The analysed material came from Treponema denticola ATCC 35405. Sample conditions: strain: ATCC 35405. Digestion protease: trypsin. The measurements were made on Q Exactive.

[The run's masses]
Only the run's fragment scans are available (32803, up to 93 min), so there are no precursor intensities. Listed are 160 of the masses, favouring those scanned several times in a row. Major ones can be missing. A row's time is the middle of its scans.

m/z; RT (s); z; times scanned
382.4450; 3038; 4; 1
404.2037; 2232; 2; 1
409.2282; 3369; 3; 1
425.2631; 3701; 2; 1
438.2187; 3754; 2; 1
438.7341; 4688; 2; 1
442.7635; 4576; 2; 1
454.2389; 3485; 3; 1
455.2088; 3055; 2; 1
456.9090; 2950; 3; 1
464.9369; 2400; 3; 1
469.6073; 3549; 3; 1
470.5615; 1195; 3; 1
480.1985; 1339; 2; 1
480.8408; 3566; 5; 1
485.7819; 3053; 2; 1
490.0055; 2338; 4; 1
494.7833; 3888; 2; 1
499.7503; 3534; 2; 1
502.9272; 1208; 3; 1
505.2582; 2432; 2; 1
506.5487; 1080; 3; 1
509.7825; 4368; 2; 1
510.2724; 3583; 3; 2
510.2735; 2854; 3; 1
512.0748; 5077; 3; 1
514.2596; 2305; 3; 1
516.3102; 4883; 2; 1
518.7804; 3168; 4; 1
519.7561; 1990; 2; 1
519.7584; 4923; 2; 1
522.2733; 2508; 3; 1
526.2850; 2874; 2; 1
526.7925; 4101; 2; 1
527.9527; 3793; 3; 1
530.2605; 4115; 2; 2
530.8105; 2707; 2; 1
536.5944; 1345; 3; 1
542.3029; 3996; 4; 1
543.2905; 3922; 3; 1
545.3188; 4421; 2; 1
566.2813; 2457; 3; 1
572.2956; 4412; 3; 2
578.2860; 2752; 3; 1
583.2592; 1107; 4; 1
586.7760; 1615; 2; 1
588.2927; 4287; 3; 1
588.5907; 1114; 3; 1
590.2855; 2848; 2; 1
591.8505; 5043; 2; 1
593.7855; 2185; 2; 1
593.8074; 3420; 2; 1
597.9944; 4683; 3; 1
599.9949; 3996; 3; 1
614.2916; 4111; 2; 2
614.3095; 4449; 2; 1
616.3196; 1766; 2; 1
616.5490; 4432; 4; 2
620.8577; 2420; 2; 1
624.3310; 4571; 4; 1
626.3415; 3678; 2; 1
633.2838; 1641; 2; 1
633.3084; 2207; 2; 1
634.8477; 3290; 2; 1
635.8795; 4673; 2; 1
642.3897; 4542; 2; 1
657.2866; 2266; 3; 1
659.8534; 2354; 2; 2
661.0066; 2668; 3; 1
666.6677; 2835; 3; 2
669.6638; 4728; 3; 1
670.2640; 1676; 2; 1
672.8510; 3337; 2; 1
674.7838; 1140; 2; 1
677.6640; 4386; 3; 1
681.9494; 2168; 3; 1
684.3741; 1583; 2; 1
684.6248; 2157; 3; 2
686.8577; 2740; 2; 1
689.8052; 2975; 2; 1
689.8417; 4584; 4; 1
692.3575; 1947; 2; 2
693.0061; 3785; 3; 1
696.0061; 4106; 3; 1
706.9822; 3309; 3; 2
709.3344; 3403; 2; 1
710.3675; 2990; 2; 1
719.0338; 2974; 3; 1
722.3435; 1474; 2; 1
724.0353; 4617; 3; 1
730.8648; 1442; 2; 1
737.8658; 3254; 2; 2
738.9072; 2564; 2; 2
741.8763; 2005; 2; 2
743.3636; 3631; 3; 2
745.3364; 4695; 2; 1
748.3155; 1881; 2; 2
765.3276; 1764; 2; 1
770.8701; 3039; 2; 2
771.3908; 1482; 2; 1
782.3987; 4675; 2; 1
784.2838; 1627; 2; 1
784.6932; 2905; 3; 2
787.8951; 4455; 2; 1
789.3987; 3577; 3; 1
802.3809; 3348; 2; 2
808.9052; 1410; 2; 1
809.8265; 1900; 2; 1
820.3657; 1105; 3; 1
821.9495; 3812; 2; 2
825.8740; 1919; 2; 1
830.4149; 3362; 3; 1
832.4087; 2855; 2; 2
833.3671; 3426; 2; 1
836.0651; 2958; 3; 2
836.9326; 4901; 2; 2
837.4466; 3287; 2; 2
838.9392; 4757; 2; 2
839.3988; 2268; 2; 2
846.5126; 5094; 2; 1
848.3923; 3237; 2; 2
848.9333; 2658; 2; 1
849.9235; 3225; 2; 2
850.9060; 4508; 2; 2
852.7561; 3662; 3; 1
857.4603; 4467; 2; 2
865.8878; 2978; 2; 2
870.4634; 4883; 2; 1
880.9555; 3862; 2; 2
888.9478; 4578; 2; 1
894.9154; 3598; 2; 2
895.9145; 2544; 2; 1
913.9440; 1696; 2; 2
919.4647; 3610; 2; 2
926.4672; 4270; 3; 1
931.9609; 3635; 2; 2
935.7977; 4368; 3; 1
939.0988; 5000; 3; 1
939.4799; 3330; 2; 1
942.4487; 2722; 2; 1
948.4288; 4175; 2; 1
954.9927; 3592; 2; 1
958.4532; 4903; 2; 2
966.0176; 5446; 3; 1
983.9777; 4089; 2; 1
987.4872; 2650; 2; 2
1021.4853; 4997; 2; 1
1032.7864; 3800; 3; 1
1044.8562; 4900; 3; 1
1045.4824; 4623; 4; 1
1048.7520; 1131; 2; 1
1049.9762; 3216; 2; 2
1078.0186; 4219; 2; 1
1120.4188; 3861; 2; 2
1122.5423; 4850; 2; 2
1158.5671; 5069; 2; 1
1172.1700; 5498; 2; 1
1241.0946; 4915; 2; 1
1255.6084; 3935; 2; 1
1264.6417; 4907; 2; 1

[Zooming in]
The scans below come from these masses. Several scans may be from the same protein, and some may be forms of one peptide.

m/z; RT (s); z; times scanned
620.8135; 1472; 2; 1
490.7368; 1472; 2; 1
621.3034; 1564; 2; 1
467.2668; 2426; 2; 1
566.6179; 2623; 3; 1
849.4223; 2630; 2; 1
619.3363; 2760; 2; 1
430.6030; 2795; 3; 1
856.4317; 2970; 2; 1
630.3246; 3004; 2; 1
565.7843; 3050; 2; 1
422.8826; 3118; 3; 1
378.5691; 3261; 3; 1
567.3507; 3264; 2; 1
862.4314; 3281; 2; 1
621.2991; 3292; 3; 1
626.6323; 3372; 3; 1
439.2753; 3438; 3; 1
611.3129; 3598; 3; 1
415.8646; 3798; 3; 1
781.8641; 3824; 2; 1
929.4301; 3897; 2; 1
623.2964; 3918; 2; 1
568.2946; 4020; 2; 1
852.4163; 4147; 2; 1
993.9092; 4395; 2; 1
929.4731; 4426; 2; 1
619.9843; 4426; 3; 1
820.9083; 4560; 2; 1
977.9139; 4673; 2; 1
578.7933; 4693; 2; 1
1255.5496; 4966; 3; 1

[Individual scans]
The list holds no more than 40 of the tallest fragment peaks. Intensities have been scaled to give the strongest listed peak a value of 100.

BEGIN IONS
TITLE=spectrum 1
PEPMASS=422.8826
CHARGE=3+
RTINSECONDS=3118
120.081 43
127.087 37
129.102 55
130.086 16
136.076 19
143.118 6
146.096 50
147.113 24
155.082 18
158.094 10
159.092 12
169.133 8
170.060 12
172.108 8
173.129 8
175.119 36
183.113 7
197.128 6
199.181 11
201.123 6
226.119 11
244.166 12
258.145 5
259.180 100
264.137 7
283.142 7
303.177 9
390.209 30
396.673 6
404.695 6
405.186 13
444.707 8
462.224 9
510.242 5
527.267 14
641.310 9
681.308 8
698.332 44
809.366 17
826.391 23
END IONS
Fragment annotation:
F immonium: 120.081
int. GP-CO: 127.087
a(1): 146.096
int. GP: 155.082
y(1)-NH3: 158.094
y(1): 175.119
int. PQ: 226.119
a(2): 259.180
y(4) 2+: 264.137
int. GPQ: 283.142
y(2): 303.177
y(3): 390.209
y(7)-H2O 2+: 404.695
y(7)-NH3 2+: 405.186
y(8) 2+: 462.224
y(4)-NH3: 510.242
y(4): 527.267
y(5): 641.310
y(6)-NH3: 681.308
y(6): 698.332
y(7)-NH3: 809.366
y(7): 826.391
Match: (+26.02)-FIGPQGNHSQR (confidence 85%)
Protein: Oligopeptide/dipeptide ABC transporter, periplasmic peptide-binding protein, putative (TDE_0985, Q73P15)

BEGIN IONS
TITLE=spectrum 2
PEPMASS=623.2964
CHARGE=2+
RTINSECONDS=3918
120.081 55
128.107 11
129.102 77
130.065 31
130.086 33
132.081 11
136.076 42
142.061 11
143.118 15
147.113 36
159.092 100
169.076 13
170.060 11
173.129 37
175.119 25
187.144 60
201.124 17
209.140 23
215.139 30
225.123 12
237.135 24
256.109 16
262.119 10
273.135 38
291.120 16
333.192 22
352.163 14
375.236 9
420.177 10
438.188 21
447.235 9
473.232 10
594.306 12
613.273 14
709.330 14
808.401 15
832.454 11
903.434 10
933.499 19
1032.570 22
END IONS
Fragment annotation:
F immonium: 120.081
y(1)-H2O: 129.102
y(1)-NH3: 130.086
y(1): 147.113
W immonium: 159.092
a(2): 273.135
y(2): 333.192
int. HVD: 352.163
b(3)-H2O: 420.177
b(3): 438.188
y(3): 447.235
y(7) 2+: 473.232
y(4): 594.306
y(5): 709.330
y(6): 808.401
Match: NWHVDFNWK (confidence 99%)
Protein: Oligopeptide/dipeptide ABC transporter, periplasmic peptide-binding protein, putative (TDE_0985, Q73P15)
Likely also present: TIVTTLQDSIR, charge 2, m/z 623.85; its peaks: y(1) 175.119, b(2) 215.139, y(3) 375.236, y(7) 832.454, y(8) 933.499, y(9) 1032.570

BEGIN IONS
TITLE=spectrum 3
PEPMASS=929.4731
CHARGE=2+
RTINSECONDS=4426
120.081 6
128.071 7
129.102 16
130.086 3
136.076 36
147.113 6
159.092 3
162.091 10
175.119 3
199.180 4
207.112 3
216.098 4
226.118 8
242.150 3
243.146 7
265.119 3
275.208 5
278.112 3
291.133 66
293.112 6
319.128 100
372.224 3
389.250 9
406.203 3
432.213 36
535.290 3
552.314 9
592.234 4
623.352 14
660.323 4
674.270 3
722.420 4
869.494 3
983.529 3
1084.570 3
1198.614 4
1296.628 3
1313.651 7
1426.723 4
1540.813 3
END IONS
Fragment annotation:
F immonium: 120.081
y(1)-H2O: 129.102
y(1)-NH3: 130.086
Y immonium: 136.076
y(1): 147.113
a(1): 162.091
int. NT: 216.098
int. NK: 243.146
y(2): 275.208
int. YN: 278.112
a(2): 291.133
b(2): 319.128
y(3)-NH3: 372.224
y(3): 389.250
b(3): 432.213
y(4)-NH3: 535.290
y(4): 552.314
y(5): 623.352
b(5): 660.323
y(6): 722.420
y(7): 869.494
y(8): 983.529
y(9): 1084.570
y(10): 1198.614
y(11)-NH3: 1296.628
y(11): 1313.651
y(12): 1426.723
Match: (+26.02)-YELIDNTNFVAYNKK (confidence 90%)
Protein: Oligopeptide/dipeptide ABC transporter, periplasmic peptide-binding protein, putative (TDE_0985, Q73P15)

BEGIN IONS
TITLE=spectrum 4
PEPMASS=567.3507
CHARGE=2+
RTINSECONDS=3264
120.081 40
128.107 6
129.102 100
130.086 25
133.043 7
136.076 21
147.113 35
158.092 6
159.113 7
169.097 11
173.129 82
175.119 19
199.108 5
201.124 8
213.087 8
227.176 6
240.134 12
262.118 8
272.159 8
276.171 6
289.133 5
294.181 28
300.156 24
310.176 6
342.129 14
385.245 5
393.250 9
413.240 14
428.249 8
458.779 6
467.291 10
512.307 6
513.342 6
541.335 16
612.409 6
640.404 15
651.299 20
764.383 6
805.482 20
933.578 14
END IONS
Fragment annotation:
F immonium: 120.081
y(1)-H2O: 129.102
y(1)-NH3: 130.086
y(1): 147.113
a(2): 173.129
b(2): 201.124
int. LL: 227.176
y(2)-H2O: 276.171
y(2): 294.181
int. GEL: 300.156
y(3): 393.250
int. GELL: 413.240
int. KGEL: 428.249
y(8)-NH3 2+: 458.779
y(8) 2+: 467.291
y(7): 805.482
y(8): 933.578
Match: TVKGELLVFK (confidence 99%)
Protein: Oligopeptide/dipeptide ABC transporter, periplasmic peptide-binding protein, putative (TDE_0985, Q73P15)

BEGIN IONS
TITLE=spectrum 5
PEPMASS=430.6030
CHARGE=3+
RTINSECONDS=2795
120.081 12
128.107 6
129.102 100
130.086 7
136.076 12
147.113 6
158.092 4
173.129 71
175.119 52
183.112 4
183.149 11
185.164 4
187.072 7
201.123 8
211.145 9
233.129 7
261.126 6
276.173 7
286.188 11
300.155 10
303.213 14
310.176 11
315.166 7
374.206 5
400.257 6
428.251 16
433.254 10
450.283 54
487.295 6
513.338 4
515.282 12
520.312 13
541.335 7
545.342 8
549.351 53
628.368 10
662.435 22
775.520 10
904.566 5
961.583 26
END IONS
Against scan 4, the neutral mass is about 156.10 Da heavier. The peaks in common include scan 4's b(2). Shifted by that mass, divided by the ion's charge: that scan's y(1) to 303.213 (y(2) here), y(2) to 450.283 (y(3) here), y(3) to 549.351 (y(4) here), y(7) to 961.583 (y(8) here), y(8) 2+ to 545.342 (y(9) 2+ here).
Fragment annotation:
F immonium: 120.081
y(1)-NH3: 158.092
a(2): 173.129
y(1): 175.119
b(2)-H2O: 183.112
int. GE: 187.072
b(2): 201.123
int. FK: 276.173
y(2)-NH3: 286.188
int. GEL: 300.155
y(2): 303.213
int. KGE: 315.166
int. KGEL: 428.251
y(3)-NH3: 433.254
y(3): 450.283
b(5): 515.282
y(9) 2+: 545.342
y(4): 549.351
b(6): 628.368
y(5): 662.435
y(6): 775.520
y(7): 904.566
y(8): 961.583
Match: TVKGELLVFKR (confidence 99%)
Protein: Oligopeptide/dipeptide ABC transporter, periplasmic peptide-binding protein, putative (TDE_0985, Q73P15)

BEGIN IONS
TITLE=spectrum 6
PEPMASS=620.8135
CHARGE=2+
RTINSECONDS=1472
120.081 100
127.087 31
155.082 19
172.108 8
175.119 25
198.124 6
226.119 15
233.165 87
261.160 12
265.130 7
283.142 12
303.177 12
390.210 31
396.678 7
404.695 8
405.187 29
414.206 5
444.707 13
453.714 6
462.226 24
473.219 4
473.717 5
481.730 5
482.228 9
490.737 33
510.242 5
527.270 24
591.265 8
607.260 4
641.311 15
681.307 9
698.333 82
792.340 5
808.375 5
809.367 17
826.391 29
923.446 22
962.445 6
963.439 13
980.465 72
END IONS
Relative to scan 1, the neutral mass is about 26.01 Da lighter. Shared peaks include scan 1's y(1), y(2), y(3), y(4), y(5), y(6), y(7) and y(8) 2+.
Fragment annotation:
F immonium: 120.081
int. GP-CO: 127.087
int. GP: 155.082
y(1): 175.119
int. PQ-CO: 198.124
int. PQ: 226.119
a(2): 233.165
b(2): 261.160
int. GPQ: 283.142
y(2): 303.177
y(3): 390.210
y(7)-H2O 2+: 404.695
y(7)-NH3 2+: 405.187
y(8)-NH3 2+: 453.714
y(8) 2+: 462.226
y(9)-H2O 2+: 481.730
y(9)-NH3 2+: 482.228
y(9) 2+: 490.737
y(4)-NH3: 510.242
y(4): 527.270
y(5): 641.311
y(6)-NH3: 681.307
y(6): 698.333
y(7)-H2O: 808.375
y(7)-NH3: 809.367
y(7): 826.391
y(8): 923.446
y(9)-NH3: 963.439
y(9): 980.465
Match: FIGPQGNHSQR (confidence 99%)
Protein: Oligopeptide/dipeptide ABC transporter, periplasmic peptide-binding protein, putative (TDE_0985, Q73P15)

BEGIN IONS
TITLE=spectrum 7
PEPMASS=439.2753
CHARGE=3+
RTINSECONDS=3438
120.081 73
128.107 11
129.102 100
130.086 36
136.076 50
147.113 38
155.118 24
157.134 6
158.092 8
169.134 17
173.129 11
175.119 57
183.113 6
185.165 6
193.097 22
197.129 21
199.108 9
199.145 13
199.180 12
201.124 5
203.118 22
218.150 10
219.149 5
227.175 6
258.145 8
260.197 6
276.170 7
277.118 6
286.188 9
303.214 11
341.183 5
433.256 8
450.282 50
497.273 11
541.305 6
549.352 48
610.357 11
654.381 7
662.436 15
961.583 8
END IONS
Fragment annotation:
F immonium: 120.081
y(1)-NH3: 158.092
y(1): 175.119
a(2): 199.145
y(2)-NH3: 286.188
y(2): 303.214
y(3)-NH3: 433.256
y(3): 450.282
y(4): 549.352
b(6): 654.381
y(5): 662.436
y(8): 961.583
Match: (+26.02)-TVKGELLVFKR (confidence 45%)
Protein: Oligopeptide/dipeptide ABC transporter, periplasmic peptide-binding protein, putative (TDE_0985, Q73P15), if the peptide is right

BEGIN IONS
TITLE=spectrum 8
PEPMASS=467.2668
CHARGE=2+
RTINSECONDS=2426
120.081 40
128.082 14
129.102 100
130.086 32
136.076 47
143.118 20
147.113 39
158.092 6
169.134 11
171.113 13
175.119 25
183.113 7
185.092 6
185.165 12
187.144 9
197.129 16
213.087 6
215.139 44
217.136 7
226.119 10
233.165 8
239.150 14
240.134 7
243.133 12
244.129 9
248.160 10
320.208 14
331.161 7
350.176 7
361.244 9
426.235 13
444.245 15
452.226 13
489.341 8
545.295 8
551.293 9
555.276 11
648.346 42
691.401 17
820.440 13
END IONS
Fragment annotation:
y(1)-H2O: 129.102
y(1)-NH3: 130.086
y(1): 147.113
a(2): 215.139
b(2): 243.133
y(2): 248.160
int. SDK: 331.161
y(3): 361.244
int. SDKL: 444.245
y(4): 489.341
b(5)-H2O: 555.276
y(6): 691.401
y(7): 820.440
Match: LESDKLTK (confidence 99%)
Protein: Oligopeptide/dipeptide ABC transporter, periplasmic peptide-binding protein, putative (TDE_0985, Q73P15)

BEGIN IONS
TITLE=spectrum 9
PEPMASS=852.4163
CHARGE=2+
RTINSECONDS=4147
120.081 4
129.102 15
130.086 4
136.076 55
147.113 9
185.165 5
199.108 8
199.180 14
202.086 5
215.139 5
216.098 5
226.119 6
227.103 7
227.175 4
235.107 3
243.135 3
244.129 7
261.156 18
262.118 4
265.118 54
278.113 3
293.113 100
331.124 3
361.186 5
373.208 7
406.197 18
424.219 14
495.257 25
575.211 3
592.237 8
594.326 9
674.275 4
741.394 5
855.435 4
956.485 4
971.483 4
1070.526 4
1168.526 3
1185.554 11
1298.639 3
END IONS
Fragment annotation:
F immonium: 120.081
y(1)-H2O: 129.102
y(1)-NH3: 130.086
Y immonium: 136.076
y(1): 147.113
int. LI-CO: 199.180
int. EL-CO: 215.139
int. NT: 216.098
int. LI: 227.175
int. AY: 235.107
int. EL: 243.135
y(2)-NH3: 244.129
y(2): 261.156
int. NF: 262.118
a(2): 265.118
int. YN: 278.113
b(2): 293.113
int. DNT: 331.124
int. NFV: 361.186
b(3): 406.197
y(3): 424.219
y(4): 495.257
y(5): 594.326
y(6): 741.394
y(7): 855.435
y(8): 956.485
y(9): 1070.526
y(10)-NH3: 1168.526
y(10): 1185.554
y(11): 1298.639
Match: YELIDNTNFVAYNK (confidence 99%)
Protein: Oligopeptide/dipeptide ABC transporter, periplasmic peptide-binding protein, putative (TDE_0985, Q73P15)

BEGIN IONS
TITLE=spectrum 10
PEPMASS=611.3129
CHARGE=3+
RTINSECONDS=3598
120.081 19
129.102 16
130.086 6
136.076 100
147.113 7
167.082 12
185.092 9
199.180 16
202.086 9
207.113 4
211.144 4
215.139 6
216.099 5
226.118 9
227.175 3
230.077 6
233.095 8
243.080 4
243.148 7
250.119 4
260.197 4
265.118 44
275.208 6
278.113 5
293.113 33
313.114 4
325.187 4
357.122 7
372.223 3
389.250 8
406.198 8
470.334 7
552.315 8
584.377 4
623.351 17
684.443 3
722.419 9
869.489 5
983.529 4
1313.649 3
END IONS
Relative to scan 3, the neutral mass is about 26.01 Da lighter. Recurring here: that scan's y(2), y(3), y(4), y(5), y(6), y(7), y(8) and y(11). Moved by the same mass: scan 3's b(2) to 293.113, b(3) to 406.198.
Fragment annotation:
F immonium: 120.081
y(1)-H2O: 129.102
y(1)-NH3: 130.086
Y immonium: 136.076
y(1): 147.113
int. LI-CO: 199.180
int. NT: 216.099
int. LI: 227.175
int. DN: 230.077
int. NK: 243.148
int. YN-CO: 250.119
a(2): 265.118
y(2): 275.208
int. YN: 278.113
b(2): 293.113
y(3)-NH3: 372.223
y(3): 389.250
b(3): 406.198
y(4): 552.315
y(5): 623.351
y(6): 722.419
y(7): 869.489
y(8): 983.529
y(11): 1313.649
Match: YELIDNTNFVAYNKK (confidence 99%)
Protein: Oligopeptide/dipeptide ABC transporter, periplasmic peptide-binding protein, putative (TDE_0985, Q73P15)

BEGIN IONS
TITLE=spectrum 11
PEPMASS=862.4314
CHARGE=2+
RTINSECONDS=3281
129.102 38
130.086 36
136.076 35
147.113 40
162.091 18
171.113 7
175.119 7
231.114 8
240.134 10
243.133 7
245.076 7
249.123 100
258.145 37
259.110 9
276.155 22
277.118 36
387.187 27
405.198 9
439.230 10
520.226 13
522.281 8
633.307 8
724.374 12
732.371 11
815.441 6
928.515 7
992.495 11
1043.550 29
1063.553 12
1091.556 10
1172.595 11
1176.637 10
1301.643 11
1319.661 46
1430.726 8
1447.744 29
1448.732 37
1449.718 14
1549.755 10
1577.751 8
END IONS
Fragment annotation:
y(1)-H2O: 129.102
y(1)-NH3: 130.086
Y immonium: 136.076
y(1): 147.113
a(1): 162.091
int. DE: 245.076
a(2): 249.123
y(2)-H2O: 258.145
b(2)-H2O: 259.110
y(2): 276.155
b(2): 277.118
y(3)-H2O: 387.187
y(3): 405.198
y(4): 520.226
y(5): 633.307
y(12) 2+: 724.374
b(6): 732.371
a(9): 1063.553
b(9): 1091.556
b(11)-H2O: 1301.643
b(11): 1319.661
y(12)-NH3: 1430.726
y(12): 1447.744
a(13): 1549.755
b(13): 1577.751
Match: (+26.02)-YSPTTRPYVLDEEK (confidence 90%)
Protein: Oligopeptide/dipeptide ABC transporter, periplasmic peptide-binding protein, putative (TDE_0985, Q73P15)

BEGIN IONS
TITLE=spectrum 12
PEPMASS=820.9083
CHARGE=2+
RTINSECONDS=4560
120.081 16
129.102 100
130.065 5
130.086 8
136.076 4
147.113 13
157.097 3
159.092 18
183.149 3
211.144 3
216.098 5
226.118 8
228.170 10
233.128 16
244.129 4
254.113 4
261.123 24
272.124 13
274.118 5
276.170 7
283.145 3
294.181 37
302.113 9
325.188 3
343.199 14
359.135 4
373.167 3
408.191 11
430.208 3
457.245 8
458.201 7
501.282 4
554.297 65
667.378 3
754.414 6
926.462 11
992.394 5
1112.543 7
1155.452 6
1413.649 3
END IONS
Fragment annotation:
F immonium: 120.081
y(1)-H2O: 129.102
y(1)-NH3: 130.086
Y immonium: 136.076
y(1): 147.113
W immonium: 159.092
b(2)-NH3: 211.144
b(2): 228.170
int. PY-CO: 233.128
int. KD: 244.129
int. PY: 261.123
int. DW-CO: 274.118
y(2)-H2O: 276.170
y(2): 294.181
int. DW: 302.113
b(3)-H2O: 325.188
b(3): 343.199
int. WGD: 359.135
int. WW: 373.167
int. PYF: 408.191
int. KDW: 430.208
y(3): 457.245
y(4): 554.297
y(5): 667.378
y(6): 754.414
y(8): 926.462
y(9): 1112.543
y(11): 1413.649
Match: VKDWWGDSLPYFK (confidence 99%)
Protein: Oligopeptide/dipeptide ABC transporter, periplasmic peptide-binding protein, putative (TDE_0985, Q73P15)

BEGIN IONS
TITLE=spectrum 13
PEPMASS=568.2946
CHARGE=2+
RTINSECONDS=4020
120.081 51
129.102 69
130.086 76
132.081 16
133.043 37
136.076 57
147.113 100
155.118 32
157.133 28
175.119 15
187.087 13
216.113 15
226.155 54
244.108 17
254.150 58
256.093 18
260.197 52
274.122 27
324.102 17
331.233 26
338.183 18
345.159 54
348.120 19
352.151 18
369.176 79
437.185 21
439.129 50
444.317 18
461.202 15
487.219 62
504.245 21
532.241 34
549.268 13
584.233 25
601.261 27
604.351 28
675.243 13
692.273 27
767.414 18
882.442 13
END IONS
Fragment annotation:
y(1)-H2O: 129.102
y(1)-NH3: 130.086
C(cam) immonium: 133.043
Y immonium: 136.076
y(1): 147.113
a(2): 226.155
b(2): 254.150
y(2): 260.197
int. C(+57.02)L: 274.122
int. YC(+57.02): 324.102
y(3): 331.233
int. C(+57.02)LA: 345.159
b(3)-NH3: 352.151
b(3): 369.176
int. YC(+57.02)L: 437.185
int. DYC(+57.02): 439.129
y(4): 444.317
a(4): 504.245
b(4): 532.241
y(5): 604.351
b(5)-NH3: 675.243
b(5): 692.273
y(6): 767.414
y(7): 882.442
Match: (+26.02)-INDYC(+57.02)LAIK (confidence 90%)
Protein: Oligopeptide/dipeptide ABC transporter, periplasmic peptide-binding protein, putative (TDE_0985, Q73P15)

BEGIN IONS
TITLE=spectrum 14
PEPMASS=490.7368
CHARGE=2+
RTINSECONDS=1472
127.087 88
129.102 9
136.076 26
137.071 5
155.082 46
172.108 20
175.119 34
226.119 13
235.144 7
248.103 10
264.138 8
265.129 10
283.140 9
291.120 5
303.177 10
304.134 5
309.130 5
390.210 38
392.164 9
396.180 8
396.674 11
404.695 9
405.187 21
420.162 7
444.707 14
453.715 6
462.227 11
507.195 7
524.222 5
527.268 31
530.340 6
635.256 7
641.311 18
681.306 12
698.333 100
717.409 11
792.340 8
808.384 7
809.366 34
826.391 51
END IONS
Against scan 6, the neutral mass is about 260.15 Da lighter. Recurring here: that scan's y(1), y(2), y(3), y(4), y(5), y(6), y(7) and y(8) 2+.
Fragment annotation:
a(2): 127.087
b(2)-H2O: 137.071
b(2): 155.082
y(1): 175.119
int. PQ: 226.119
y(4) 2+: 264.138
b(3)-H2O: 265.129
b(3): 283.140
y(2): 303.177
int. GNH: 309.130
y(3): 390.210
y(7)-H2O 2+: 404.695
y(7)-NH3 2+: 405.187
y(8)-NH3 2+: 453.715
y(8) 2+: 462.227
y(4): 527.268
y(5): 641.311
y(6)-NH3: 681.306
y(6): 698.333
y(7)-H2O: 808.384
y(7)-NH3: 809.366
y(7): 826.391
Match: GPQGNHSQR (confidence 99%)
Protein: Oligopeptide/dipeptide ABC transporter, periplasmic peptide-binding protein, putative (TDE_0985, Q73P15)

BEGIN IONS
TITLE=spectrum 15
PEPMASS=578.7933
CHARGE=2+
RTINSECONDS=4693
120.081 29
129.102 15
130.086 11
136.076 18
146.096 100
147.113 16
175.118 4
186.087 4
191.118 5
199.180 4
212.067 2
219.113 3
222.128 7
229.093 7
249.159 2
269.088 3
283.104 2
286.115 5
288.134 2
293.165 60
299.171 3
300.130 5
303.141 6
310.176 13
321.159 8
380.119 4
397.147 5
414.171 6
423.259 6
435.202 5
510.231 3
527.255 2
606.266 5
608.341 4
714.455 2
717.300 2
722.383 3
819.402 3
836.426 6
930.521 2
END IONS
Fragment annotation:
F immonium: 120.081
y(1)-H2O: 129.102
y(1)-NH3: 130.086
Y immonium: 136.076
a(1): 146.096
y(1): 147.113
int. GQ: 186.087
int. NN: 229.093
int. NNG: 286.115
a(2): 293.165
int. GQL: 299.171
int. NGQ: 300.130
y(2): 310.176
b(2): 321.159
int. NNGQ: 414.171
y(3): 423.259
b(3): 435.202
b(5): 606.266
y(5): 608.341
b(6)-NH3: 717.300
y(6): 722.383
y(7)-NH3: 819.402
y(7): 836.426
Match: (+26.02)-FFNNGQLYK (confidence 85%)
Protein: Oligopeptide/dipeptide ABC transporter, periplasmic peptide-binding protein, putative (TDE_0985, Q73P15)

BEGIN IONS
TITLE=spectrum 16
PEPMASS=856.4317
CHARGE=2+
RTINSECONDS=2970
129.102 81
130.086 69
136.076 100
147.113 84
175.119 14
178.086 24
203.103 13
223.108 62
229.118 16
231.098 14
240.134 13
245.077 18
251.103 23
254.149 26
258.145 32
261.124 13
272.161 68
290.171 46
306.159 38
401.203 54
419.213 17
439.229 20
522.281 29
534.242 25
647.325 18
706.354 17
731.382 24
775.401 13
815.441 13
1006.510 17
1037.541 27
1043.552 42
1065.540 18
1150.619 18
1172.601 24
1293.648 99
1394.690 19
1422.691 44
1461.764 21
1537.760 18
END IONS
Fragment annotation:
y(1)-H2O: 129.102
y(1)-NH3: 130.086
Y immonium: 136.076
y(1): 147.113
int. TT: 203.103
a(2): 223.108
int. LD: 229.118
int. DE: 245.077
b(2): 251.103
int. PY: 261.124
y(2)-H2O: 272.161
y(2): 290.171
y(3)-H2O: 401.203
y(3): 419.213
y(4): 534.242
y(5): 647.325
b(6): 706.354
y(12) 2+: 731.382
y(8): 1006.510
a(9): 1037.541
b(9): 1065.540
b(11): 1293.648
a(12): 1394.690
b(12): 1422.691
y(12): 1461.764
Match: YSPTTRPYVLDEE(+14.02)K (confidence 90%)
Protein: Oligopeptide/dipeptide ABC transporter, periplasmic peptide-binding protein, putative (TDE_0985, Q73P15)

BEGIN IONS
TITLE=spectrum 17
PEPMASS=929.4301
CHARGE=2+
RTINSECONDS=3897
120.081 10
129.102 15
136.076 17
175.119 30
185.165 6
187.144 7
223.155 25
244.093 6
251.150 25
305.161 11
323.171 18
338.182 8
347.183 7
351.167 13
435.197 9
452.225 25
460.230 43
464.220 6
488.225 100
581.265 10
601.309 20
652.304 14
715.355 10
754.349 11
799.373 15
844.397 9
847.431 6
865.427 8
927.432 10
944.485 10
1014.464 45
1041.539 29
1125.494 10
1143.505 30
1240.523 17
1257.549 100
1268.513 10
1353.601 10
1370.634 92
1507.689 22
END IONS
Fragment annotation: -
Match: unidentified

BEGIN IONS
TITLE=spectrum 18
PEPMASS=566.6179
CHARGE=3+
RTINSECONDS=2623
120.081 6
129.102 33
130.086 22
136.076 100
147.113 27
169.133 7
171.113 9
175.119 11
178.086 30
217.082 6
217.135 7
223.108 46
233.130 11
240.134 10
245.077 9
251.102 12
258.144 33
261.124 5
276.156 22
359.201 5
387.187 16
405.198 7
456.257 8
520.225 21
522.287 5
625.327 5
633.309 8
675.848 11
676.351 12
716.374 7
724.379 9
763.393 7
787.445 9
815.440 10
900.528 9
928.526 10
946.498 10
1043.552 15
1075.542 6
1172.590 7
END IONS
Relative to scan 16, this peptide measures about 14.02 Da lighter. The peaks in common include that scan's b(2) and y(1). Moved by the same mass, divided by the ion's charge: that scan's y(2) to 276.156, y(3) to 405.198, y(4) to 520.225, y(5) to 633.309, y(12) 2+ to 724.379.
Fragment annotation:
y(1)-H2O: 129.102
y(1)-NH3: 130.086
Y immonium: 136.076
y(1): 147.113
int. DE-CO: 217.082
a(2): 223.108
int. PY-CO: 233.130
int. DE: 245.077
b(2): 251.102
y(2)-H2O: 258.144
int. PY: 261.124
y(2): 276.156
y(3)-H2O: 387.187
y(3): 405.198
int. PTTR: 456.257
y(4): 520.225
y(10) 2+: 625.327
y(5): 633.309
y(11) 2+: 675.848
y(11) 2+ M+1: 676.351
int. PTTRPY: 716.374
y(12) 2+: 724.379
Match: YSPTTRPYVLDEEK (confidence 99%)
Protein: Oligopeptide/dipeptide ABC transporter, periplasmic peptide-binding protein, putative (TDE_0985, Q73P15)

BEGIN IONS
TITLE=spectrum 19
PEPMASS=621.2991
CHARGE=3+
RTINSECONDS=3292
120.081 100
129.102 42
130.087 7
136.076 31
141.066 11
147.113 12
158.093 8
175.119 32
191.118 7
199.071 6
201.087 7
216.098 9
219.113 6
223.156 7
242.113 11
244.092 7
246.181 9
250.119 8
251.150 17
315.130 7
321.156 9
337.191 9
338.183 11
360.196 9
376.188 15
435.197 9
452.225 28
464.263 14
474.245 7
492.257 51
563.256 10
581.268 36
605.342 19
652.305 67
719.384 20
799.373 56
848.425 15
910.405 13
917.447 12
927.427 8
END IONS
Fragment annotation:
F immonium: 120.081
Y immonium: 136.076
b(2): 141.066
y(1)-NH3: 158.093
y(1): 175.119
int. FA-CO: 191.118
int. AE: 201.087
int. SQ: 216.098
int. FA: 219.113
int. LH-CO: 223.156
b(3): 242.113
int. NE: 244.092
int. LH: 251.150
int. AEN: 315.130
y(2)-NH3: 321.156
b(4)-H2O: 337.191
y(2): 338.183
b(7) 2+: 360.196
y(3)-NH3: 435.197
y(3): 452.225
a(5): 464.263
b(5)-H2O: 474.245
b(5): 492.257
y(4)-H2O: 563.256
y(4): 581.268
b(6): 605.342
y(5): 652.305
b(7): 719.384
y(6): 799.373
b(8): 848.425
y(7)-NH3: 910.405
b(9)-H2O: 917.447
y(7): 927.427
Match: (+26.02)-GGTLHLNESQFAENYR (confidence 90%)
Protein: Oligopeptide/dipeptide ABC transporter, periplasmic peptide-binding protein, putative (TDE_0985, Q73P15)

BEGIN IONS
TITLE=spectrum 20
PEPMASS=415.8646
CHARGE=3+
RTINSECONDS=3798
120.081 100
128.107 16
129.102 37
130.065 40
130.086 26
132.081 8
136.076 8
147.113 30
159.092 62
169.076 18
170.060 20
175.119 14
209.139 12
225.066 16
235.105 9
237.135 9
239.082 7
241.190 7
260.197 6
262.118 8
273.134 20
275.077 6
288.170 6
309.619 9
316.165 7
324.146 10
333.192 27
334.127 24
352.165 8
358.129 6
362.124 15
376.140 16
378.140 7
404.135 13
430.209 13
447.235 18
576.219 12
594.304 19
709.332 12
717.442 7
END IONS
The same neutral mass as scan 2, at another charge, but 2 min earlier. Shared peaks include that scan's y(1), y(2), y(3), y(4) and y(5).
Fragment annotation:
F immonium: 120.081
y(1)-H2O: 129.102
y(1)-NH3: 130.086
y(1): 147.113
W immonium: 159.092
int. HV-CO: 209.139
int. HV: 237.135
int. FN: 262.118
a(2): 273.134
y(2)-NH3: 316.165
int. WH: 324.146
y(2): 333.192
y(3)-NH3: 430.209
y(3): 447.235
y(4): 594.304
y(5): 709.332
Match: NWHVDFNWK (confidence 99%)
Protein: Oligopeptide/dipeptide ABC transporter, periplasmic peptide-binding protein, putative (TDE_0985, Q73P15)

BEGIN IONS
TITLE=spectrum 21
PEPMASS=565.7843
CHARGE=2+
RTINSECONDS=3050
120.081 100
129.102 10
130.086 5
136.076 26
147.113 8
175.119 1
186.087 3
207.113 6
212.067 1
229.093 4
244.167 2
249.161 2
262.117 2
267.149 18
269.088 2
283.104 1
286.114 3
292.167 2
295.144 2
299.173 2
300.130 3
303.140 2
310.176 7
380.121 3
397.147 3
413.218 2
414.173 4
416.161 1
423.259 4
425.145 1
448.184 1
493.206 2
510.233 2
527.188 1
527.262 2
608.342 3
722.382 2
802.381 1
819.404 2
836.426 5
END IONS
Against scan 15, this peptide measures about 26.02 Da lighter. The peaks in common include that scan's y(1), y(2), y(3), y(5), y(6) and y(7). Shifted by that mass: scan 15's b(2) to 295.144.
Fragment annotation:
F immonium: 120.081
y(1)-H2O: 129.102
y(1)-NH3: 130.086
Y immonium: 136.076
y(1): 147.113
int. GQ: 186.087
int. NN: 229.093
int. FN: 262.117
a(2): 267.149
int. NNG: 286.114
y(2)-H2O: 292.167
b(2): 295.144
int. GQL: 299.173
int. NGQ: 300.130
y(2): 310.176
int. NNGQ: 414.173
y(3): 423.259
y(5): 608.342
y(6): 722.382
y(7)-NH3: 819.404
y(7): 836.426
Match: FFNNGQLYK (confidence 99%)
Protein: Oligopeptide/dipeptide ABC transporter, periplasmic peptide-binding protein, putative (TDE_0985, Q73P15)

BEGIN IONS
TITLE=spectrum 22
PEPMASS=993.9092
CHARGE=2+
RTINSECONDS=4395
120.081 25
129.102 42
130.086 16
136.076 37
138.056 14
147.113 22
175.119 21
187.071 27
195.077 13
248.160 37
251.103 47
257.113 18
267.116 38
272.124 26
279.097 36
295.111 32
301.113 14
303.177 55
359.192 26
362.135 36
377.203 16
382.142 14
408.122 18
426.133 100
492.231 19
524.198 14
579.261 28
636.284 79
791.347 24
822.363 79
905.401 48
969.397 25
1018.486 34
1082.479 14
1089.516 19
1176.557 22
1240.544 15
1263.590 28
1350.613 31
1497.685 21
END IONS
Fragment annotation:
F immonium: 120.081
y(1)-H2O: 129.102
y(1)-NH3: 130.086
Y immonium: 136.076
y(1): 147.113
y(2): 248.160
a(2): 251.103
int. M(+15.99)F-CO: 267.116
b(2): 279.097
int. M(+15.99)F: 295.111
y(3)-H2O: 359.192
b(3)-CH4SO: 362.135
y(3): 377.203
int. M(+15.99)FS: 382.142
b(3)-H2O: 408.122
b(3): 426.133
y(4): 492.231
y(5): 579.261
y(6): 636.284
y(7): 822.363
y(8)-CH4SO: 905.401
y(8): 969.397
y(9)-CH4SO: 1018.486
y(9): 1082.479
y(10)-CH4SO: 1089.516
y(11)-CH4SO: 1176.557
y(11): 1240.544
y(12)-CH4SO: 1263.590
y(13)-CH4SO: 1350.613
y(14)-CH4SO: 1497.685
Match: DYM(+15.99)FSSSALM(+15.99)WGSDETK (confidence 99%)
Protein: Oligopeptide/dipeptide ABC transporter, periplasmic peptide-binding protein, putative (TDE_0985, Q73P15)

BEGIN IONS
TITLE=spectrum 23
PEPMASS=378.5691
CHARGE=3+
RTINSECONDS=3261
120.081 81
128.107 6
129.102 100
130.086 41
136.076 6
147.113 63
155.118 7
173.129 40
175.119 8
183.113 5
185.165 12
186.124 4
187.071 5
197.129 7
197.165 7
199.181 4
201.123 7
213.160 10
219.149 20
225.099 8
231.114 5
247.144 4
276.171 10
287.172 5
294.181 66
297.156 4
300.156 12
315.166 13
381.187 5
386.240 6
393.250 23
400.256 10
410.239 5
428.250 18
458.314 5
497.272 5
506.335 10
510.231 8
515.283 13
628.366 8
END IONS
The same neutral mass as scan 4, in a different charge state and at about the same time. The peaks in common include scan 4's b(2), y(1), y(2) and y(3).
Fragment annotation:
F immonium: 120.081
y(1)-H2O: 129.102
y(1)-NH3: 130.086
y(1): 147.113
a(2): 173.129
b(2)-H2O: 183.113
int. LV-CO: 185.165
int. KG: 186.124
int. GE: 187.071
y(3) 2+: 197.129
b(2): 201.123
int. LV: 213.160
int. VF-CO: 219.149
int. VF: 247.144
y(2)-H2O: 276.171
y(2): 294.181
int. KGE-H2O: 297.156
int. GEL: 300.156
int. KGE: 315.166
b(4): 386.240
y(3): 393.250
int. KGEL: 428.250
b(5)-H2O: 497.272
y(4): 506.335
b(5): 515.283
b(6): 628.366
Match: TVKGELLVFK (confidence 99%)
Protein: Oligopeptide/dipeptide ABC transporter, periplasmic peptide-binding protein, putative (TDE_0985, Q73P15)

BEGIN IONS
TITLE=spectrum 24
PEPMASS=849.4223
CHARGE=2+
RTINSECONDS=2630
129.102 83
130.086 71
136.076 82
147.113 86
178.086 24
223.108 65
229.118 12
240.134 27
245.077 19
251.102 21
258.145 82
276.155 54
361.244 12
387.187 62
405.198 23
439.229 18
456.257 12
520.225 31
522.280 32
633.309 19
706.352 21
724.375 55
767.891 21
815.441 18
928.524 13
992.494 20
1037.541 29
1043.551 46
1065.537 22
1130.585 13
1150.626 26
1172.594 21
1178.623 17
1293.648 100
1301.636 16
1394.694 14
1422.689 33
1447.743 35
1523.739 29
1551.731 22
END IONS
The same neutral mass as scan 18, at another charge and at about the same time. Shared peaks include scan 18's b(2), y(1), y(2), y(3), y(4), y(5) and y(12) 2+.
Fragment annotation:
y(1)-H2O: 129.102
y(1)-NH3: 130.086
Y immonium: 136.076
y(1): 147.113
a(2): 223.108
int. LD: 229.118
int. DE: 245.077
b(2): 251.102
y(2)-H2O: 258.145
y(2): 276.155
y(3)-H2O: 387.187
y(3): 405.198
int. PTTR: 456.257
y(4): 520.225
y(5): 633.309
b(6): 706.352
y(12) 2+: 724.375
y(13) 2+: 767.891
y(8): 992.494
a(9): 1037.541
b(9): 1065.537
y(9)-H2O: 1130.585
a(10): 1150.626
b(10): 1178.623
b(11): 1293.648
a(12): 1394.694
b(12): 1422.689
y(12): 1447.743
a(13): 1523.739
b(13): 1551.731
Match: YSPTTRPYVLDEEK (confidence 99%)
Protein: Oligopeptide/dipeptide ABC transporter, periplasmic peptide-binding protein, putative (TDE_0985, Q73P15)

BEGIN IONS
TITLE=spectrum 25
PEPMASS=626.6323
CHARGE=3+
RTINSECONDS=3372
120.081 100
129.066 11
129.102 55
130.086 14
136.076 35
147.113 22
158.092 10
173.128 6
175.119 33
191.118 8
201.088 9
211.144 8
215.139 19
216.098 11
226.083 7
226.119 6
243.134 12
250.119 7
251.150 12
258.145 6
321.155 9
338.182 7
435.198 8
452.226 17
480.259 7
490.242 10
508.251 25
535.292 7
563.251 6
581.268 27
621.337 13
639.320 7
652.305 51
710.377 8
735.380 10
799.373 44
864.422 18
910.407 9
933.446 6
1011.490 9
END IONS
Against scan 19, this peptide measures about 16.00 Da heavier. Recurring here: that scan's y(1), y(2), y(3), y(4), y(5) and y(6). Moved by the same mass: scan 19's b(5) to 508.251, b(6) to 621.337, b(7) to 735.380, b(8) to 864.422.
Fragment annotation:
F immonium: 120.081
a(2): 129.066
Y immonium: 136.076
y(1)-NH3: 158.092
y(1): 175.119
int. AE: 201.088
int. TL: 215.139
int. SQ: 216.098
int. LH: 251.150
y(2)-NH3: 321.155
y(2): 338.182
y(3)-NH3: 435.198
y(3): 452.226
a(5): 480.259
b(5)-H2O: 490.242
b(5): 508.251
y(4): 581.268
b(6): 621.337
y(5): 652.305
b(7): 735.380
y(6): 799.373
b(8): 864.422
y(7)-NH3: 910.407
b(9)-H2O: 933.446
Match: (+42.01)-GGTLHLNESQFAENYR (confidence 70%)
Protein: Oligopeptide/dipeptide ABC transporter, periplasmic peptide-binding protein, putative (TDE_0985, Q73P15), if the peptide is right

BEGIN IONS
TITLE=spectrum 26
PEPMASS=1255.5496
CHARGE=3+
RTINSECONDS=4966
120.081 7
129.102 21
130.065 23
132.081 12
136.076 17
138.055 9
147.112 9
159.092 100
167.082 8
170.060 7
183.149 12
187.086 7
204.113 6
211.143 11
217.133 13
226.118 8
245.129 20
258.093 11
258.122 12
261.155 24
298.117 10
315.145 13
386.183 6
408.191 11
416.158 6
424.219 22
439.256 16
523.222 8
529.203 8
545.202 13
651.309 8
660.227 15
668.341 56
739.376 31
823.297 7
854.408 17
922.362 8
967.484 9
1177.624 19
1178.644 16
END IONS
Fragment annotation:
F immonium: 120.081
y(1)-H2O: 129.102
Y immonium: 136.076
y(1): 147.112
W immonium: 159.092
int. PL-CO: 183.149
int. PL: 211.143
int. PF-CO: 217.133
int. PF: 245.129
int. WA: 258.122
y(2): 261.155
int. WQ: 315.145
int. AWQ: 386.183
int. PFY: 408.191
int. WND: 416.158
y(3): 424.219
int. DPLL: 439.256
b(5)-H2O: 529.203
int. PC(+57.02)TAD: 545.202
y(5)-NH3: 651.309
int. PC(+57.02)TADD: 660.227
y(5): 668.341
y(6): 739.376
y(7): 854.408
y(8): 967.484
y(10): 1177.624
Match: WSDGTPC(+57.02)TADDYVWAWQMWNDPLLDAPFYNK via the M+2 peak (confidence 85%)
Protein: Oligopeptide/dipeptide ABC transporter, periplasmic peptide-binding protein, putative (TDE_0985, Q73P15)

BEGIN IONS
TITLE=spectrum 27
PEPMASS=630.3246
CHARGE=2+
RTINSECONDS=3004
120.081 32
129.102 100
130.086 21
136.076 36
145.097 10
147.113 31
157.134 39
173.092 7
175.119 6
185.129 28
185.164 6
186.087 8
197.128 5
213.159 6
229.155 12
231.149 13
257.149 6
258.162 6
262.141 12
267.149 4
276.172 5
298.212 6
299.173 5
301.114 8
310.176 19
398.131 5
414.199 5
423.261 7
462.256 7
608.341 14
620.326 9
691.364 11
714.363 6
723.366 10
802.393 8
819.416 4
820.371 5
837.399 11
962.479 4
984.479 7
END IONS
Compared with scan 21, this peptide measures about 129.08 Da heavier. Shared peaks include that scan's y(1), y(2), y(3) and y(5).
Fragment annotation:
F immonium: 120.081
y(1)-H2O: 129.102
y(1)-NH3: 130.086
Y immonium: 136.076
y(1): 147.113
b(2)-H2O: 258.162
b(2): 276.172
int. GQL: 299.173
int. N(+0.98)GQ: 301.114
y(2): 310.176
int. N(+0.98)GQL: 414.199
y(3): 423.261
y(5): 608.341
y(6): 723.366
b(7)-NH3: 820.371
y(8): 984.479
Match: KFFNN(+0.98)GQLYK (confidence 98%)
Protein: Oligopeptide/dipeptide ABC transporter, periplasmic peptide-binding protein, putative (TDE_0985, Q73P15)

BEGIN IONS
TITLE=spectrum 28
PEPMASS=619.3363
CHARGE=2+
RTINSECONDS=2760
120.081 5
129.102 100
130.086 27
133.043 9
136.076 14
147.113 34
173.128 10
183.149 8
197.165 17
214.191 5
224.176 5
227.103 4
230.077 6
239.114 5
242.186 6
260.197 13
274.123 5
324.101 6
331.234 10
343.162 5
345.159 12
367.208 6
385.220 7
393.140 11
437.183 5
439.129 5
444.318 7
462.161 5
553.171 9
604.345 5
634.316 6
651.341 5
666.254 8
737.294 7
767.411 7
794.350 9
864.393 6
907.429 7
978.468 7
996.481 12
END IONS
Relative to scan 13, the neutral mass is about 102.08 Da heavier. Shared peaks include that scan's y(1), y(2), y(3), y(4), y(5) and y(6). Moved by the same mass: scan 13's b(4) to 634.316 (b(5) here), b(5) to 794.350 (b(6) here).
Fragment annotation:
y(1)-H2O: 129.102
y(1)-NH3: 130.086
C(cam) immonium: 133.043
Y immonium: 136.076
y(1): 147.113
a(2): 214.191
b(2)-H2O: 224.176
b(2): 242.186
y(2): 260.197
y(3): 331.234
int. IND: 343.162
int. C(+57.02)LA: 345.159
int. NDY: 393.140
int. YC(+57.02)L: 437.183
int. DYC(+57.02): 439.129
y(4): 444.318
int. NDYC(+57.02): 553.171
y(5): 604.345
b(5): 634.316
y(6): 767.411
b(6): 794.350
b(7): 907.429
b(8): 978.468
y(8): 996.481
Match: KINDYC(+57.02)LAIK (confidence 99%)
Protein: Oligopeptide/dipeptide ABC transporter, periplasmic peptide-binding protein, putative (TDE_0985, Q73P15)

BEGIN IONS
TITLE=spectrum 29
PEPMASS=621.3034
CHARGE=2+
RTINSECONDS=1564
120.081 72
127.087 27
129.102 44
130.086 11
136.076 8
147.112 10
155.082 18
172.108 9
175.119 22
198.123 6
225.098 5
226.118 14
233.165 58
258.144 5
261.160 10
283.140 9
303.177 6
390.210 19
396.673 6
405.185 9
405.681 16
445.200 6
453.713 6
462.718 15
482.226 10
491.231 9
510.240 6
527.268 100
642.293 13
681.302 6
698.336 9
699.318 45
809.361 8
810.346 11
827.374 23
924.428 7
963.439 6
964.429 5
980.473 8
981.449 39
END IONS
Against scan 6, this peptide measures about 0.98 Da heavier. The peaks in common include scan 6's b(2), y(1), y(2), y(3) and y(4). Shifted by that mass, divided by the ion's charge: that scan's y(5) to 642.293, y(6) to 699.318, y(7) to 827.374, y(8) to 924.428, y(8) 2+ to 462.718.
Fragment annotation:
F immonium: 120.081
int. GP-CO: 127.087
int. GP: 155.082
y(1): 175.119
int. PQ-CO: 198.123
int. HS: 225.098
int. PQ: 226.118
a(2): 233.165
b(2): 261.160
int. GPQ: 283.140
y(2): 303.177
y(3): 390.210
y(7)-H2O 2+: 405.185
y(7)-NH3 2+: 405.681
y(8)-H2O 2+: 453.713
y(8) 2+: 462.718
y(9)-H2O 2+: 482.226
y(9) 2+: 491.231
y(4)-NH3: 510.240
y(4): 527.268
y(5): 642.293
y(6)-H2O: 681.302
y(6): 699.318
y(7)-H2O: 809.361
y(7)-NH3: 810.346
y(7): 827.374
y(8): 924.428
y(9)-H2O: 963.439
y(9)-NH3: 964.429
y(9): 981.449
Match: FIGPQGN(+0.98)HSQR (confidence 99%)
Protein: Oligopeptide/dipeptide ABC transporter, periplasmic peptide-binding protein, putative (TDE_0985, Q73P15)

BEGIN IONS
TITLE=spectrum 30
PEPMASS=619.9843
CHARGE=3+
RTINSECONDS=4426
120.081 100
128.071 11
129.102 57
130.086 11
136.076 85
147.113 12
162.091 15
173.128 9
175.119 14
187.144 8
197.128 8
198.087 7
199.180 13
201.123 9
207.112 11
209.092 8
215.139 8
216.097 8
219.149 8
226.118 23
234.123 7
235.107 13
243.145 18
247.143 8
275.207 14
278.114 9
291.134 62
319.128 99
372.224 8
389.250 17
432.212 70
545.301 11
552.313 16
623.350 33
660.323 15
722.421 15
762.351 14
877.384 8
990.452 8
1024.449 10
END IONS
Same neutral mass as scan 3, at another charge and at about the same time. The peaks in common include that scan's b(3), b(5), y(1), y(2), y(3), y(4), y(5) and y(6).
Fragment annotation:
F immonium: 120.081
y(1)-H2O: 129.102
y(1)-NH3: 130.086
Y immonium: 136.076
y(1): 147.113
a(1): 162.091
int. NT-H2O: 198.087
int. AY-CO: 207.112
int. NT: 216.097
int. FV-CO: 219.149
int. AY: 235.107
int. NK: 243.145
int. FV: 247.143
y(2): 275.207
int. YN: 278.114
a(2): 291.134
b(2): 319.128
y(3)-NH3: 372.224
y(3): 389.250
b(3): 432.212
b(4): 545.301
y(4): 552.313
y(5): 623.350
b(5): 660.323
y(6): 722.421
Match: (+26.02)-YELIDNTNFVAYNKK (confidence 90%)
Protein: Oligopeptide/dipeptide ABC transporter, periplasmic peptide-binding protein, putative (TDE_0985, Q73P15)

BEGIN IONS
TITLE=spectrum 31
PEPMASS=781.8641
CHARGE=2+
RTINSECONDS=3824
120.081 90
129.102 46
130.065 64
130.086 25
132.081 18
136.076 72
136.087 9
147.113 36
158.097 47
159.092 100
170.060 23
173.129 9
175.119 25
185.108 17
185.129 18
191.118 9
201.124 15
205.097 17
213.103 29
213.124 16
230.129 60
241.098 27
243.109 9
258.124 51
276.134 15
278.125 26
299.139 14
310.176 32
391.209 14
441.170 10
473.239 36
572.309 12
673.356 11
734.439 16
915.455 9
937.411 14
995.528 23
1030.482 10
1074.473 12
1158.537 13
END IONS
Fragment annotation:
F immonium: 120.081
y(1)-H2O: 129.102
y(1)-NH3: 130.086
Y immonium: 136.076
y(1): 147.113
W immonium: 159.092
int. TV-CO: 173.129
int. TV: 201.124
int. FG: 205.097
a(2): 230.129
int. NQ: 243.109
b(2): 258.124
int. AFG: 276.134
y(2): 310.176
y(3): 473.239
y(4): 572.309
y(5): 673.356
y(7): 915.455
y(8): 1030.482
y(10): 1158.537
Match: WAFGADNQTVYYK (confidence 99%)
Protein: Oligopeptide/dipeptide ABC transporter, periplasmic peptide-binding protein, putative (TDE_0985, Q73P15)

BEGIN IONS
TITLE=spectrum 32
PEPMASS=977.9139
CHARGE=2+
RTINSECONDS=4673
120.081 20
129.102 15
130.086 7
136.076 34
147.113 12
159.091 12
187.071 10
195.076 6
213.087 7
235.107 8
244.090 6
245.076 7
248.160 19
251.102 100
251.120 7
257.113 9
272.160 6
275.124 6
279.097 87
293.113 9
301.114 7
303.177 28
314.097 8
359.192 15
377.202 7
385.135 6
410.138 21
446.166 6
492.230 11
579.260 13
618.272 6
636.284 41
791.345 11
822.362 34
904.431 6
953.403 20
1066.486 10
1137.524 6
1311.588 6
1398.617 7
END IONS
Against scan 22, the neutral mass is about 31.99 Da lighter. The peaks in common include scan 22's b(2), y(1), y(2), y(3), y(4), y(5), y(6) and y(7).
Fragment annotation:
F immonium: 120.081
y(1)-H2O: 129.102
y(1)-NH3: 130.086
Y immonium: 136.076
y(1): 147.113
W immonium: 159.091
int. FS: 235.107
int. DE: 245.076
y(2): 248.160
a(2): 251.102
int. SAL: 272.160
b(2): 279.097
y(3)-H2O: 359.192
y(3): 377.202
b(3): 410.138
int. WGSD: 446.166
y(4): 492.230
y(5): 579.260
y(6)-H2O: 618.272
y(6): 636.284
y(7): 822.362
y(8): 953.403
y(9): 1066.486
y(10): 1137.524
y(12): 1311.588
y(13): 1398.617
Match: DYMFSSSALMWGSDETK (confidence 99%)
Protein: Oligopeptide/dipeptide ABC transporter, periplasmic peptide-binding protein, putative (TDE_0985, Q73P15)

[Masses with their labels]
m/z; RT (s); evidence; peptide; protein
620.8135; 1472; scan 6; FIGPQGNHSQR; Oligopeptide/dipeptide ABC transporter, periplasmic peptide-binding protein, putative (Q73P15)
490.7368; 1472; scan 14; GPQGNHSQR; Oligopeptide/dipeptide ABC transporter, periplasmic peptide-binding protein, putative (Q73P15)
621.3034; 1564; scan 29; FIGPQGN(+0.98)HSQR; Oligopeptide/dipeptide ABC transporter, periplasmic peptide-binding protein, putative (Q73P15)
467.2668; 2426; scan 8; LESDKLTK; Oligopeptide/dipeptide ABC transporter, periplasmic peptide-binding protein, putative (Q73P15)
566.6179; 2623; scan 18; YSPTTRPYVLDEEK; Oligopeptide/dipeptide ABC transporter, periplasmic peptide-binding protein, putative (Q73P15)
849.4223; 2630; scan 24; YSPTTRPYVLDEEK; Oligopeptide/dipeptide ABC transporter, periplasmic peptide-binding protein, putative (Q73P15)
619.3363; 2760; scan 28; KINDYC(+57.02)LAIK; Oligopeptide/dipeptide ABC transporter, periplasmic peptide-binding protein, putative (Q73P15)
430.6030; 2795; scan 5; TVKGELLVFKR; Oligopeptide/dipeptide ABC transporter, periplasmic peptide-binding protein, putative (Q73P15)
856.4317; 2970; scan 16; YSPTTRPYVLDEE(+14.02)K; Oligopeptide/dipeptide ABC transporter, periplasmic peptide-binding protein, putative (Q73P15)
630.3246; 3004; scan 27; KFFNN(+0.98)GQLYK; Oligopeptide/dipeptide ABC transporter, periplasmic peptide-binding protein, putative (Q73P15)
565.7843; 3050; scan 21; FFNNGQLYK; Oligopeptide/dipeptide ABC transporter, periplasmic peptide-binding protein, putative (Q73P15)
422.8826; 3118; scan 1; (+26.02)-FIGPQGNHSQR; Oligopeptide/dipeptide ABC transporter, periplasmic peptide-binding protein, putative (Q73P15)
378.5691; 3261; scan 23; TVKGELLVFK; Oligopeptide/dipeptide ABC transporter, periplasmic peptide-binding protein, putative (Q73P15)
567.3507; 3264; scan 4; TVKGELLVFK; Oligopeptide/dipeptide ABC transporter, periplasmic peptide-binding protein, putative (Q73P15)
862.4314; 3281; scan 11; (+26.02)-YSPTTRPYVLDEEK; Oligopeptide/dipeptide ABC transporter, periplasmic peptide-binding protein, putative (Q73P15)
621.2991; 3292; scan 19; (+26.02)-GGTLHLNESQFAENYR; Oligopeptide/dipeptide ABC transporter, periplasmic peptide-binding protein, putative (Q73P15)
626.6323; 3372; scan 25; (+42.01)-GGTLHLNESQFAENYR (uncertain); Oligopeptide/dipeptide ABC transporter, periplasmic peptide-binding protein, putative (Q73P15), if the peptide is right
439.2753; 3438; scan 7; (+26.02)-TVKGELLVFKR (only a guess); Oligopeptide/dipeptide ABC transporter, periplasmic peptide-binding protein, putative (Q73P15), if the peptide is right
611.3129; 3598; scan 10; YELIDNTNFVAYNKK; Oligopeptide/dipeptide ABC transporter, periplasmic peptide-binding protein, putative (Q73P15)
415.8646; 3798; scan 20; NWHVDFNWK; Oligopeptide/dipeptide ABC transporter, periplasmic peptide-binding protein, putative (Q73P15)
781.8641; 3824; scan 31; WAFGADNQTVYYK; Oligopeptide/dipeptide ABC transporter, periplasmic peptide-binding protein, putative (Q73P15)
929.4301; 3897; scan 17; unassigned; -
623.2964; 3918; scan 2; NWHVDFNWK; Oligopeptide/dipeptide ABC transporter, periplasmic peptide-binding protein, putative (Q73P15)
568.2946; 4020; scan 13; (+26.02)-INDYC(+57.02)LAIK; Oligopeptide/dipeptide ABC transporter, periplasmic peptide-binding protein, putative (Q73P15)
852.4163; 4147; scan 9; YELIDNTNFVAYNK; Oligopeptide/dipeptide ABC transporter, periplasmic peptide-binding protein, putative (Q73P15)
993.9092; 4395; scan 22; DYM(+15.99)FSSSALM(+15.99)WGSDETK; Oligopeptide/dipeptide ABC transporter, periplasmic peptide-binding protein, putative (Q73P15)
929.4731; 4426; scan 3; (+26.02)-YELIDNTNFVAYNKK; Oligopeptide/dipeptide ABC transporter, periplasmic peptide-binding protein, putative (Q73P15)
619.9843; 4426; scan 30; (+26.02)-YELIDNTNFVAYNKK; Oligopeptide/dipeptide ABC transporter, periplasmic peptide-binding protein, putative (Q73P15)
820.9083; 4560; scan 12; VKDWWGDSLPYFK; Oligopeptide/dipeptide ABC transporter, periplasmic peptide-binding protein, putative (Q73P15)
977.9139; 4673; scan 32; DYMFSSSALMWGSDETK; Oligopeptide/dipeptide ABC transporter, periplasmic peptide-binding protein, putative (Q73P15)
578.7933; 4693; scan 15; (+26.02)-FFNNGQLYK; Oligopeptide/dipeptide ABC transporter, periplasmic peptide-binding protein, putative (Q73P15)
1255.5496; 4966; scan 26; WSDGTPC(+57.02)TADDYVWAWQMWNDPLLDAPFYNK via the M+2 peak; Oligopeptide/dipeptide ABC transporter, periplasmic peptide-binding protein, putative (Q73P15)

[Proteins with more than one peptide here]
- Scans 1, 2, 3, 4, 5, 6, 8, 9, 10, 11, 12, 13, 14, 15, 16, 18, 19, 20, 21, 22, 23, 24, 26, 27, 28, 29, 30, 31 and 32: 18 peptides of Oligopeptide/dipeptide ABC transporter, periplasmic peptide-binding protein, putative (TDE_0985, Q73P15). These scans cover residues 87-130, 140-152, 159-189, 198-207 and 209-287 of its 645 residues. Scans 7 and 25 may belong here too.